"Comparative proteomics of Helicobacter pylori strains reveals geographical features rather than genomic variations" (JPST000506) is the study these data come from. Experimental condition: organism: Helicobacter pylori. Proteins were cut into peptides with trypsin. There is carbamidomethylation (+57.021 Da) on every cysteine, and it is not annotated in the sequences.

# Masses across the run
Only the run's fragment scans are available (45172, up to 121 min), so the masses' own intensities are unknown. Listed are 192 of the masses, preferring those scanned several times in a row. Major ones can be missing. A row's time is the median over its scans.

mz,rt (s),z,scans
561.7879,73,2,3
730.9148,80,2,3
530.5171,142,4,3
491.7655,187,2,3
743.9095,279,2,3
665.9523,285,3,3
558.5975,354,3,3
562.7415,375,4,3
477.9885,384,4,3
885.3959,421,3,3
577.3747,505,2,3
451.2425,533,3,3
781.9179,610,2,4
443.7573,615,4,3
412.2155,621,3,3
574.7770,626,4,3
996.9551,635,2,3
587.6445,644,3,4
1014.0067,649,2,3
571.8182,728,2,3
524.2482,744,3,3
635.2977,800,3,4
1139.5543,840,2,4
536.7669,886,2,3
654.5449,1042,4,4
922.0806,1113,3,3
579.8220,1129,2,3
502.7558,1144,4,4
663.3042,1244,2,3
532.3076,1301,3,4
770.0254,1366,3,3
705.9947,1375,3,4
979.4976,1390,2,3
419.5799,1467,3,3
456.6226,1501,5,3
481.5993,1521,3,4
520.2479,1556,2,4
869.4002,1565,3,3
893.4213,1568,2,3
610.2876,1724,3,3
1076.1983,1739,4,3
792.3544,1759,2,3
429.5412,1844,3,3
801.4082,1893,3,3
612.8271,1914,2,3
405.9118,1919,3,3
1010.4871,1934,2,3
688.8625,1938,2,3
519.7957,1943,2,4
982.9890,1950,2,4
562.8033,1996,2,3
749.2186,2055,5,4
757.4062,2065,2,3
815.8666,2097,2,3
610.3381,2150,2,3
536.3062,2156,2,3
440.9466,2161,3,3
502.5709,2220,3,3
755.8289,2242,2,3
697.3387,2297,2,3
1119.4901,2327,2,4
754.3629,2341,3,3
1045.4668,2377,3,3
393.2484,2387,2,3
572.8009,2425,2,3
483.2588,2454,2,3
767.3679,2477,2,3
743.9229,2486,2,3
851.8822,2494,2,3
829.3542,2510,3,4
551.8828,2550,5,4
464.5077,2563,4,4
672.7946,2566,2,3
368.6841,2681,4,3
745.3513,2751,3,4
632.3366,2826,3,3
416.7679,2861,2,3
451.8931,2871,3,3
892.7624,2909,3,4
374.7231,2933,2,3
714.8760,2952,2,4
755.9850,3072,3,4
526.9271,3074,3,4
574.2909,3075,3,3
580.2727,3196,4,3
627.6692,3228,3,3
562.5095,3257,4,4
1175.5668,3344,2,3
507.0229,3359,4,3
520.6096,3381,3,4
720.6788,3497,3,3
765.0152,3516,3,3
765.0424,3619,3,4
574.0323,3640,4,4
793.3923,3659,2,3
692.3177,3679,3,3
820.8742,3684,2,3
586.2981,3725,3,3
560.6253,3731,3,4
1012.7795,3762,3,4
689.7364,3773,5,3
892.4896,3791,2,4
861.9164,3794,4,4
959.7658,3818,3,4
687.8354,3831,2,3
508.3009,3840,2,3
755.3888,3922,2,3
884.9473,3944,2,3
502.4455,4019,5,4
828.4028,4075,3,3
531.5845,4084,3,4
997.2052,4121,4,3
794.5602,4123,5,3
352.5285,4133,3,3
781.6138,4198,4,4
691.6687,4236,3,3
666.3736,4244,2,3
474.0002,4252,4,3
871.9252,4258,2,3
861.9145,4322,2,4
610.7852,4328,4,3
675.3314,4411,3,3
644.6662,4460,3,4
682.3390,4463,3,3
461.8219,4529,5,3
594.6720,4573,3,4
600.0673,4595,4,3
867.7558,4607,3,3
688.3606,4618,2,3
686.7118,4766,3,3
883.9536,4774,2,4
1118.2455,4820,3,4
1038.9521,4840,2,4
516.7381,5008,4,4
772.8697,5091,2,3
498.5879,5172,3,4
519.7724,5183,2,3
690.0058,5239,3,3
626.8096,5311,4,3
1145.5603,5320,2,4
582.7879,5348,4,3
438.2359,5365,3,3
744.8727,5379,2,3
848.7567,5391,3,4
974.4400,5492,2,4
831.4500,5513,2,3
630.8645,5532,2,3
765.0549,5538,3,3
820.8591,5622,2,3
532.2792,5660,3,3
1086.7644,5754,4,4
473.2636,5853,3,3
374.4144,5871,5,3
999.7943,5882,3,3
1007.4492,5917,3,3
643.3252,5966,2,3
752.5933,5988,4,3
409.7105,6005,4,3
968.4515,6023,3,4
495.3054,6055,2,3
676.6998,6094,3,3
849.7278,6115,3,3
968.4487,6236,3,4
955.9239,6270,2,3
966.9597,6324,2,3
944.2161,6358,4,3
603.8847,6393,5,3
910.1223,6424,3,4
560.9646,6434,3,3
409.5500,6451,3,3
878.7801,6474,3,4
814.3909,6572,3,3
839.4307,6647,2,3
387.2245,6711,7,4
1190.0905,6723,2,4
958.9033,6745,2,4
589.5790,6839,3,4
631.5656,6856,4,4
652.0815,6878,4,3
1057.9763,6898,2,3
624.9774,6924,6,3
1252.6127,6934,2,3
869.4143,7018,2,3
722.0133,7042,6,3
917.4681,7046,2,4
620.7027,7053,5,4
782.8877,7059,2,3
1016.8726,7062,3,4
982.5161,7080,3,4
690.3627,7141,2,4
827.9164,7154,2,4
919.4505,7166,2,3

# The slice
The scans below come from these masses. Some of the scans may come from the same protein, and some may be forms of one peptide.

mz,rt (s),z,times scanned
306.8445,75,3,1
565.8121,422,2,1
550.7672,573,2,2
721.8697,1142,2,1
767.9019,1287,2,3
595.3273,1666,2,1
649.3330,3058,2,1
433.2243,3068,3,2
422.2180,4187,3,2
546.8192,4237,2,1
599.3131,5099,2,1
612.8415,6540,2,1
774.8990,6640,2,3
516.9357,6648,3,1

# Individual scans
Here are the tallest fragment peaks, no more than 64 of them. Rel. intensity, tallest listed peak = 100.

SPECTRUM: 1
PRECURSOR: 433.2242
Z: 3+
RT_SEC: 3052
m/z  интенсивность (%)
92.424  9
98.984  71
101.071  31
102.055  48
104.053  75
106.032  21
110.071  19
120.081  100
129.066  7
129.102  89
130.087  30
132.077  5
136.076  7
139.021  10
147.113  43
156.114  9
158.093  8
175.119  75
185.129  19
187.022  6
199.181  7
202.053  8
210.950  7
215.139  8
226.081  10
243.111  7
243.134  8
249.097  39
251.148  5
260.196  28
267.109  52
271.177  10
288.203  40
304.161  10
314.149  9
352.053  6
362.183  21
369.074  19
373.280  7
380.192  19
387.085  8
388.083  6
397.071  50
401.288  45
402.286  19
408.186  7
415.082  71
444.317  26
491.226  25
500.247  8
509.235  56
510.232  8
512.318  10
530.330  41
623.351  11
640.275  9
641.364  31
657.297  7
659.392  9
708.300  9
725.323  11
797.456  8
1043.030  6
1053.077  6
Assigned peaks:
101.071  imm(Q)
102.055  a1+
104.053  imm(M)
110.071  imm(H)
158.093  y1-NH3+
175.119  y1+
215.139  int(LE-CO)
243.134  int(LE)
249.097  b2-H2O+
251.148  int(HL)
267.109  b2+
271.177  y2-NH3+
288.203  y2+
362.183  b3-H2O+
380.192  b3+
401.288  y3+
491.226  b4-H2O+
509.235  b4+
512.318  y4-H2O+
530.330  y4+
640.275  b5+
641.364  y5-NH3+
ID: EHLEMQELLR, confident, 99%
Protein: SurA protein (F7218_06680, A0A7K1P1R7)

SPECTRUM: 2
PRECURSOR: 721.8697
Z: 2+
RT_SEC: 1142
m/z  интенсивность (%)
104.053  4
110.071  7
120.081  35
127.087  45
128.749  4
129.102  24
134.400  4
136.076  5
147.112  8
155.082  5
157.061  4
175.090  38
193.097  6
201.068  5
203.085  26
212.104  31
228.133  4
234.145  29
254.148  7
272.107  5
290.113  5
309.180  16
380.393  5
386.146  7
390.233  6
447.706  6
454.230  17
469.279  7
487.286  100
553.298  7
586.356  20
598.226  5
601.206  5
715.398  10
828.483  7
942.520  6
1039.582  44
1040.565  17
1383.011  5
Assigned peaks:
104.053  imm(M)
127.087  int(PG-CO)
129.102  y1-H2O+
147.112  y1+
155.082  int(PG)
175.090  a2+
203.085  b2+
212.104  int(NP)
228.133  int(NL)
234.145  y2+
254.148  int(VPG)
272.107  b3-H2O+
290.113  b3+
386.146  b4-H2O+
390.233  y4+
454.230  int(PNLE)
469.279  y5-H2O+
487.286  y5+
553.298  int(PNLEV)
586.356  y6+
598.226  b6-NH3+
715.398  y7+
828.483  y8+
942.520  y9+
1039.582  y10+
ID: AMSNPNLEVPGVSK, confident, 99%
Protein: SurA protein (F7218_06680, A0A7K1P1R7)

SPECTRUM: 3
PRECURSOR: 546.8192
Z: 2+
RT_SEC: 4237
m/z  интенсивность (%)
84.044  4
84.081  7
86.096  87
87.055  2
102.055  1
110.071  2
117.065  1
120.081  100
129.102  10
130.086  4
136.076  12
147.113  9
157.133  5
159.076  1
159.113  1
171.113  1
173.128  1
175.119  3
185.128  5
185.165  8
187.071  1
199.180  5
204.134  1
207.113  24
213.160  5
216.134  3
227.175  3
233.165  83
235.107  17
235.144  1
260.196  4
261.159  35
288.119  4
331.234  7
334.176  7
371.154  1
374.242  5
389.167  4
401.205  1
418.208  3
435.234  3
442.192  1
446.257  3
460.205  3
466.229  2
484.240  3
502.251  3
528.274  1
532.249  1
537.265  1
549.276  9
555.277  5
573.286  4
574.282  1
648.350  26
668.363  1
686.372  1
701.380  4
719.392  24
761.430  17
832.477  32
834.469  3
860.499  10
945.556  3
Assigned peaks:
84.081  imm(K-NH3)
86.096  imm(L/I)
120.081  imm(F)
129.102  y1-H2O+
130.086  y1-NH3+
147.113  y1+
157.133  int(LA-CO)
159.076  int(DA-CO)
185.128  int(LA)
187.071  int(DA)
199.180  int(LL-CO)
227.175  int(LL)
233.165  a2+
260.196  y2+
261.159  b2+
288.119  int(TDA)
331.234  y3+
374.242  b3+
389.167  int(ATTD)
401.205  int(TDAL)
446.257  y4+
648.350  y6+
701.380  y7-H2O+
719.392  y7+
832.477  y8+
945.556  y9+
ID: FLLATTDALK, confident, 99%
Protein: DNA polymerase III subunit gamma/tau (dnaX, O25419)

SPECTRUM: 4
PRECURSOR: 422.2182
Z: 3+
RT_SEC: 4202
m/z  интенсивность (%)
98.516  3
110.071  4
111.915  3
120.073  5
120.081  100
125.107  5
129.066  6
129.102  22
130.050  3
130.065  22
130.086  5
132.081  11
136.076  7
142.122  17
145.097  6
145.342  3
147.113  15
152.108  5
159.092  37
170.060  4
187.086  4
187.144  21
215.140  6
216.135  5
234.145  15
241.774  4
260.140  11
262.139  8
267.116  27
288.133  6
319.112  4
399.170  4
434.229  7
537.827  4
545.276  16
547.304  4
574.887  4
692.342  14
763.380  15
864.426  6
Assigned peaks:
129.102  y1-H2O+
130.086  y1-NH3+
147.113  y1+
159.092  imm(W)
187.144  a2+
215.140  b2+
262.139  y2+
434.229  y4+
547.304  y5+
763.380  y7+
ID: TLTWESLATDK, probable, 90%
Protein: DNA polymerase III subunit gamma/tau (dnaX, O25419)

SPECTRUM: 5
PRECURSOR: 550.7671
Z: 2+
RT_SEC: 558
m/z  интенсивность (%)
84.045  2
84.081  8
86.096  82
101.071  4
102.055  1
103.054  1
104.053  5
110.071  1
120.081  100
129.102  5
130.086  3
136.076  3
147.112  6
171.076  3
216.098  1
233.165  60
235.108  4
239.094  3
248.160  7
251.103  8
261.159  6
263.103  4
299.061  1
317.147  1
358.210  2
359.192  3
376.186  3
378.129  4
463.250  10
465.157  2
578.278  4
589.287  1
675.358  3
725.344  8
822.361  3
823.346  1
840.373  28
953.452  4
Assigned peaks:
84.045  imm(Q-NH3)
84.081  imm(K-NH3)
86.096  imm(L/I)
101.071  imm(Q)
120.081  imm(F)
129.102  y1-H2O+
130.086  y1-NH3+
147.112  y1+
216.098  int(SQ)
233.165  a2+
235.108  int(DF-CO)
248.160  y2+
261.159  b2+
263.103  int(DF)
317.147  int(SQT)
358.210  y3-H2O+
359.192  y3-NH3+
376.186  b3+
378.129  int(DFD)
463.250  y4+
465.157  int(DFDS)
578.278  y5+
725.344  y6+
822.361  y7-H2O+
823.346  y7-NH3+
840.373  y7+
953.452  y8+
ID: FIDFDSQTK, confident, 99%
Protein: DNA polymerase III subunit gamma/tau (dnaX, O25419)

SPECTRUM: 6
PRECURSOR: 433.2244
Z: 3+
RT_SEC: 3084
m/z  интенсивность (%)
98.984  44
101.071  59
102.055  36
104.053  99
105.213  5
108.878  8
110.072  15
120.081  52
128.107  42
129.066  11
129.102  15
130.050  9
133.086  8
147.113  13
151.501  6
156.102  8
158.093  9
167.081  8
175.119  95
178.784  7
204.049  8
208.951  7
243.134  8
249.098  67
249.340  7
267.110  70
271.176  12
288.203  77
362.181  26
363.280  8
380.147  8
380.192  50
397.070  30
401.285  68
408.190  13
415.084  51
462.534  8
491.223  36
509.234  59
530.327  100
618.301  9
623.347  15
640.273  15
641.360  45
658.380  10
The same precursor as scan 1. Recurring here: scan 1's b2+, b3+, b4+, b5+, y1+, y2+, y3+ and y4+.
Assigned peaks:
101.071  imm(Q)
102.055  a1+
104.053  imm(M)
110.072  imm(H)
158.093  y1-NH3+
175.119  y1+
243.134  int(LE)
249.098  b2-H2O+
267.110  b2+
271.176  y2-NH3+
288.203  y2+
362.181  b3-H2O+
380.192  b3+
401.285  y3+
491.223  b4-H2O+
509.234  b4+
530.327  y4+
640.273  b5+
641.360  y5-NH3+
658.380  y5+
ID: EHLEMQELLR, confident, 99%
Protein: SurA protein (F7218_06680, A0A7K1P1R7)

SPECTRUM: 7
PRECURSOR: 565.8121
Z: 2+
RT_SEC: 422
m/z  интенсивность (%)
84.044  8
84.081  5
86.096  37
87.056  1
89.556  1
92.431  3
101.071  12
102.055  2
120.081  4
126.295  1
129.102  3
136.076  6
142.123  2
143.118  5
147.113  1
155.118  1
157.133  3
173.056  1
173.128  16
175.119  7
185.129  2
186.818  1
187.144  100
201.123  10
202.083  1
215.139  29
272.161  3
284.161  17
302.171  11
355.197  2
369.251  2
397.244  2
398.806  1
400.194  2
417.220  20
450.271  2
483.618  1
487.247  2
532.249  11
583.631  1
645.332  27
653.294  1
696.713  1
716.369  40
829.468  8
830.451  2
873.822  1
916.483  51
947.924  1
Assigned peaks:
84.044  imm(Q-NH3)
86.096  imm(L/I)
87.056  imm(N)
101.071  imm(Q)
157.133  int(LA-CO)
173.128  int(LS-CO)
175.119  y1+
185.129  int(LA)
187.144  a2+
201.123  int(LS)
215.139  b2+
272.161  int(SLA)
284.161  b3-H2O+
302.171  b3+
397.244  b4-H2O+
400.194  y3-NH3+
417.220  y3+
532.249  y4+
645.332  y5+
716.369  y6+
916.483  y8+
ID: TLSLALDNQR, confident, 99%
Protein: DNA polymerase III subunit gamma/tau (dnaX, O25419)

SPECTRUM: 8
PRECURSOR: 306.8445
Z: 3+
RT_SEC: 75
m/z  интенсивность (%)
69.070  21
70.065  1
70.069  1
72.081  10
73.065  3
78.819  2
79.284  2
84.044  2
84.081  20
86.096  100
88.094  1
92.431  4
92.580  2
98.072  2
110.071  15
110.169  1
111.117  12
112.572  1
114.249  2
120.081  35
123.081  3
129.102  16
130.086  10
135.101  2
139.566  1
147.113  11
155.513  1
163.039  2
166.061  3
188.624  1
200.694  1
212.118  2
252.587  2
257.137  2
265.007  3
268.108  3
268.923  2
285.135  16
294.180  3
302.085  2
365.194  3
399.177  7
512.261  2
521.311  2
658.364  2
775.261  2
Assigned peaks:
84.081  imm(K-NH3)
86.096  imm(L/I)
110.071  imm(H)
120.081  imm(F)
129.102  y1-H2O+
130.086  y1-NH3+
147.113  y1+
257.137  int(FH-CO)
285.135  int(FH)
294.180  y2+
365.194  int(HNL)
399.177  int(FHN)
512.261  b4+
521.311  y4+
658.364  y5+
ID: IFHNLFK, confident, 98%
Protein: DNA polymerase III subunit gamma/tau (dnaX, O25419)

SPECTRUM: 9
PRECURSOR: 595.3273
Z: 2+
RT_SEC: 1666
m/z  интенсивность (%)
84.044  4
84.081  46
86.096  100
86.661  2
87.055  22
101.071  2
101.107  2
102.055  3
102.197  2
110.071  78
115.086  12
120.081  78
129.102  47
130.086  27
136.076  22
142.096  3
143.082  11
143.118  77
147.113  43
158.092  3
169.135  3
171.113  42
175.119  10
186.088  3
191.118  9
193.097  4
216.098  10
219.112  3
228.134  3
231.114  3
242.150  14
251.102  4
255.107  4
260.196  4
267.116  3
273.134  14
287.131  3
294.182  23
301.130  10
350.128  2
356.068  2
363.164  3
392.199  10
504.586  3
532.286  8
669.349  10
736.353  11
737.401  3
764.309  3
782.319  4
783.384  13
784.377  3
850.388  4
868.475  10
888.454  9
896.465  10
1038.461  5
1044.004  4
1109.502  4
Compared with scan 8, this peptide measures about 271.13 Da heavier. Shared peaks include scan 8's y1+ and y2+. Shifted by that mass: that scan's b4+ to 783.384 (b6+ here).
Assigned peaks:
84.081  imm(K-NH3)
86.096  imm(L/I)
87.055  imm(N)
101.107  imm(K)
110.071  imm(H)
120.081  imm(F)
129.102  y1-H2O+
130.086  y1-NH3+
147.113  y1+
228.134  int(NL)
255.107  b2-NH3+
294.182  y2+
392.199  b6++
532.286  b4+
669.349  b5+
783.384  b6+
868.475  a7+
896.465  b7+
ID: DRIFHNLFK, probable, 95%
Protein: DNA polymerase III subunit gamma/tau (dnaX, O25419)

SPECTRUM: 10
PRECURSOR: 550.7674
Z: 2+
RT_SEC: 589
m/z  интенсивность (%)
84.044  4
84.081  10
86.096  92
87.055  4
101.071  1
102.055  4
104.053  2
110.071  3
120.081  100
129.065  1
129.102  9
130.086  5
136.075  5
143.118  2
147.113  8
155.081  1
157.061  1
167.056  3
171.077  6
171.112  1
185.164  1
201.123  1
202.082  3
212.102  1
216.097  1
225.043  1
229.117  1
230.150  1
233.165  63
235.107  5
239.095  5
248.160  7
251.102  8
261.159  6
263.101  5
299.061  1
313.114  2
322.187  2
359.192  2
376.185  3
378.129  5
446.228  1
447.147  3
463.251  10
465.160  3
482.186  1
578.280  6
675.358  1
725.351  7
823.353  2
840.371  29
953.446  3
Same precursor as scan 5. Recurring here: scan 5's b3+, y1+, y2+, y4+, y5+, y6+, y7+ and y8+.
Assigned peaks:
84.044  imm(Q-NH3)
84.081  imm(K-NH3)
86.096  imm(L/I)
101.071  imm(Q)
120.081  imm(F)
129.102  y1-H2O+
130.086  y1-NH3+
147.113  y1+
201.123  int(ID-CO)
216.097  int(SQ)
229.117  int(ID)
230.150  y2-H2O+
233.165  a2+
235.107  int(DF-CO)
248.160  y2+
261.159  b2+
263.101  int(DF)
359.192  y3-NH3+
376.185  b3+
378.129  int(DFD)
446.228  y4-NH3+
463.251  y4+
465.160  int(DFDS)
578.280  y5+
725.351  y6+
823.353  y7-NH3+
840.371  y7+
953.446  y8+
ID: FIDFDSQTK, confident, 99%
Protein: DNA polymerase III subunit gamma/tau (dnaX, O25419)

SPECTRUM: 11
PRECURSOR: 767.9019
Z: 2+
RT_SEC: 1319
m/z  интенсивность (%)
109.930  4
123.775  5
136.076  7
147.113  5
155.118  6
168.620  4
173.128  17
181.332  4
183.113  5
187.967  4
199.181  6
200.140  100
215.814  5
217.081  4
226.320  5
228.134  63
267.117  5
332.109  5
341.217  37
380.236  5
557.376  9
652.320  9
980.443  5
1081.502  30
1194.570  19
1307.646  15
Assigned peaks:
147.113  y1+
200.140  a2+
217.081  int(DT)
228.134  b2+
341.217  b3+
652.320  y6+
980.443  y9+
1081.502  y10+
1194.570  y11+
1307.646  y12+
ID: NILLTNVDTSSETK, probable, 90%
Protein: SurA protein (F7218_06680, A0A7K1P1R7)

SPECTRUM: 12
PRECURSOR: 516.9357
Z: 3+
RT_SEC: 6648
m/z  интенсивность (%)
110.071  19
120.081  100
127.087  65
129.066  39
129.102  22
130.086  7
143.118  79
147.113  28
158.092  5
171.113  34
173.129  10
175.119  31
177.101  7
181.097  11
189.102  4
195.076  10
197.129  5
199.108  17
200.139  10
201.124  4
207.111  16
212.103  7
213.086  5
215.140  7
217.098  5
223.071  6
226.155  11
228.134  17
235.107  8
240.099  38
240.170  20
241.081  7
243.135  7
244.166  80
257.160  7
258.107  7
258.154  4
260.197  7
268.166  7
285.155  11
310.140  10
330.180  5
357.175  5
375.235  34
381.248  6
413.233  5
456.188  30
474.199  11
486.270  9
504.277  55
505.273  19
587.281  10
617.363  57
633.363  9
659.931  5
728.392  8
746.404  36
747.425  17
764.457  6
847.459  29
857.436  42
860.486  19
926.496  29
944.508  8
Assigned peaks:
120.081  imm(F)
158.092  y1-NH3+
175.119  y1+
240.099  b2-H2O+
241.081  b2-NH3+
257.160  y2-NH3+
258.107  b2+
375.235  y3+
474.199  b4-H2O+
486.270  y4-H2O+
504.277  y4+
587.281  b5-H2O+
617.363  y5+
728.392  y6-H2O+
746.404  y6+
847.459  y7+
926.496  y8-H2O+
944.508  y8+
ID: EQFSIPTEIETVR, confident, 99%
Protein: SurA protein (F7218_06680, A0A7K1P1R7)

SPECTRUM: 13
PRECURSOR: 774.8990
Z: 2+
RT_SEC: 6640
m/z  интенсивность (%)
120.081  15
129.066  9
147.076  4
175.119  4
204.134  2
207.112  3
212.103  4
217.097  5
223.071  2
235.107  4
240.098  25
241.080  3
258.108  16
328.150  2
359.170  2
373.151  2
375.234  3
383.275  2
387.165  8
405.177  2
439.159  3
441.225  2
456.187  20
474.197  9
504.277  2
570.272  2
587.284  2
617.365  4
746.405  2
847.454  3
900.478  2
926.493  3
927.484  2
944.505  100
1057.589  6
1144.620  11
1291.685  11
The same neutral mass as scan 12, at another charge and at about the same time. The peaks in common include that scan's b2+, y1+, y3+, y4+, y5+, y6+, y7+ and y8+.
Assigned peaks:
120.081  imm(F)
175.119  y1+
207.112  int(FS-CO)
217.097  int(FS-H2O)
235.107  int(FS)
240.098  b2-H2O+
241.080  b2-NH3+
258.108  b2+
328.150  int(PTE)
375.234  y3+
387.165  b3-H2O+
405.177  b3+
474.197  b4-H2O+
504.277  y4+
587.284  b5-H2O+
617.365  y5+
746.405  y6+
847.454  y7+
926.493  y8-H2O+
927.484  y8-NH3+
944.505  y8+
1057.589  y9+
1144.620  y10+
1291.685  y11+
ID: EQFSIPTEIETVR, confident, 99%
Protein: SurA protein (F7218_06680, A0A7K1P1R7)

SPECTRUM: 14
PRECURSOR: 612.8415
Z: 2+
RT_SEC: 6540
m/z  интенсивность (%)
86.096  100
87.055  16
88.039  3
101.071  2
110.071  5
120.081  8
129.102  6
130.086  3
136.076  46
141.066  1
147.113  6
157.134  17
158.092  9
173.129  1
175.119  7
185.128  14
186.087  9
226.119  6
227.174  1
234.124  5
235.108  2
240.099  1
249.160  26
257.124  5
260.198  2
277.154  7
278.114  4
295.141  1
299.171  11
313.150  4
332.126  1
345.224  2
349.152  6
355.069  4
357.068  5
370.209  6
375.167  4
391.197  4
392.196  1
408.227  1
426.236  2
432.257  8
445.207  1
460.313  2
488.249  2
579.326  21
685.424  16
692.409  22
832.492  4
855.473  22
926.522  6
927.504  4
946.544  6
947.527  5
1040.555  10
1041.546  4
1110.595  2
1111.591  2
Assigned peaks:
86.096  imm(L/I)
87.055  imm(N)
120.081  imm(F)
136.076  imm(Y)
157.134  a2+
158.092  y1-NH3+
175.119  y1+
185.128  b2+
186.087  int(AN)
235.108  int(AY)
257.124  int(ANA)
299.171  b3+
345.224  y3+
349.152  int(NAY)
370.209  b4+
432.257  y4+
579.326  y5+
692.409  y6+
855.473  y7+
1040.555  y9+
1111.591  y10+
ID: LANAYLFSGLR, confident, 99%
Protein: DNA polymerase III subunit gamma/tau (dnaX, O25419)
Looks chimeric with: IYNFPQSILK [z=2] - y1+ 147.113, y2+ 260.198, b2+ 277.154, b3+ 391.197, y4+ 460.313, y6+ 685.424, y7+ 832.492

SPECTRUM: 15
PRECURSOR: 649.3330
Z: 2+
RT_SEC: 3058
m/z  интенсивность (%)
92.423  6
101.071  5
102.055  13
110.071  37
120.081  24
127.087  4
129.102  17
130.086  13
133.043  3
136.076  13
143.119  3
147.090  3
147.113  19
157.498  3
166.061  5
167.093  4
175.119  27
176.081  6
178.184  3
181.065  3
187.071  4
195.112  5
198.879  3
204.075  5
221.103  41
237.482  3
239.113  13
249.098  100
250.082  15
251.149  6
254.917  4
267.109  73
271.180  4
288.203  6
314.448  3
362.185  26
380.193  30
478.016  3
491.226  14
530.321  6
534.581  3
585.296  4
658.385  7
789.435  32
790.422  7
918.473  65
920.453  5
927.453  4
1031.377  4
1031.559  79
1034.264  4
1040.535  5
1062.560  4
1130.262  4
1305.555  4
Same neutral mass as scan 6, at another charge and at about the same time. The peaks in common include that scan's b2+, b3+, y1+, y2+ and y5+.
Assigned peaks:
101.071  imm(Q)
102.055  a1+
110.071  imm(H)
175.119  y1+
239.113  a2+
249.098  b2-H2O+
251.149  int(HL)
267.109  b2+
271.180  y2-NH3+
288.203  y2+
362.185  b3-H2O+
380.193  b3+
491.226  b4-H2O+
658.385  y5+
789.435  y6+
918.473  y7+
1031.559  y8+
ID: EHLEMQELLR, confident, 99%
Protein: SurA protein (F7218_06680, A0A7K1P1R7)

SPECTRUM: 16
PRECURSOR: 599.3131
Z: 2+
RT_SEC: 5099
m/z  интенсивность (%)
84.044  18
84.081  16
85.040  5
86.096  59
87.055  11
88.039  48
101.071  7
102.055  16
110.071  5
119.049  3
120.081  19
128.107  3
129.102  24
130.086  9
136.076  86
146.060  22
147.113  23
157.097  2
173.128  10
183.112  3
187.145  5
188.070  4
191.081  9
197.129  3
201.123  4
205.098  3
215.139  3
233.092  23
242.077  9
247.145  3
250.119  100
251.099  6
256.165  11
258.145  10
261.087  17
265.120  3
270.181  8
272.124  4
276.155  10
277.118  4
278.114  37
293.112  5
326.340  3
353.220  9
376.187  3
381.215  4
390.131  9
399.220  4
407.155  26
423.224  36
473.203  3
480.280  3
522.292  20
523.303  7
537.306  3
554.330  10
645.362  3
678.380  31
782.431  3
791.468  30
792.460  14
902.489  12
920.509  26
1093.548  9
Assigned peaks:
84.044  imm(E-H2O)
84.081  imm(K-NH3)
86.096  imm(L/I)
87.055  a1+
102.055  imm(E)
120.081  imm(F)
129.102  y1-H2O+
130.086  y1-NH3+
136.076  imm(Y)
147.113  y1+
157.097  int(GV)
247.145  int(VF)
250.119  a2+
256.165  int(GVV)
258.145  y2-H2O+
261.087  b2-NH3+
265.120  int(YE-CO)
270.181  int(LGV)
276.155  y2+
277.118  int(FE)
278.114  b2+
293.112  int(YE)
376.187  int(VFE)
390.131  b3-NH3+
407.155  b3+
423.224  y3+
522.292  y4+
678.380  y6+
791.468  y7+
920.509  y8+
ID: NYELGVVFEK, confident, 99%
Protein: a variant or close relative of DNA polymerase III subunit gamma/tau (dnaX, O25419)

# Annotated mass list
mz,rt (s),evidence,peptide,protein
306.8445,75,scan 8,IFHNLFK,dnaX
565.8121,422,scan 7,TLSLALDNQR,dnaX
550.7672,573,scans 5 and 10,FIDFDSQTK,dnaX
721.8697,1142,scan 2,AMSNPNLEVPGVSK,SurA protein (A0A7K1P1R7)
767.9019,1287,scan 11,NILLTNVDTSSETK,SurA protein (A0A7K1P1R7)
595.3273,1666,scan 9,DRIFHNLFK,dnaX
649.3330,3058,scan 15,EHLEMQELLR,SurA protein (A0A7K1P1R7)
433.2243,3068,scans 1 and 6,EHLEMQELLR,SurA protein (A0A7K1P1R7)
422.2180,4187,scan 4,TLTWESLATDK,dnaX
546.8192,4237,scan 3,FLLATTDALK,dnaX
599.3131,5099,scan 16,NYELGVVFEK,a variant or close relative of dnaX
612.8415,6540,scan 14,LANAYLFSGLR,dnaX
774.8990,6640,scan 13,EQFSIPTEIETVR,SurA protein (A0A7K1P1R7)
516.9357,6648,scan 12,EQFSIPTEIETVR,SurA protein (A0A7K1P1R7)

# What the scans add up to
- Scans 1, 2, 6, 11, 12, 13 and 15: 4 peptides of SurA protein (F7218_06680, A0A7K1P1R7). These scans cover residues 245-268, 278-290 and 302-315 of its 406 residues.
- Scans 3, 4, 5, 7, 8, 9, 10, 14 and 16: 8 peptides of DNA polymerase III subunit gamma/tau (dnaX, O25419) or of its close relatives.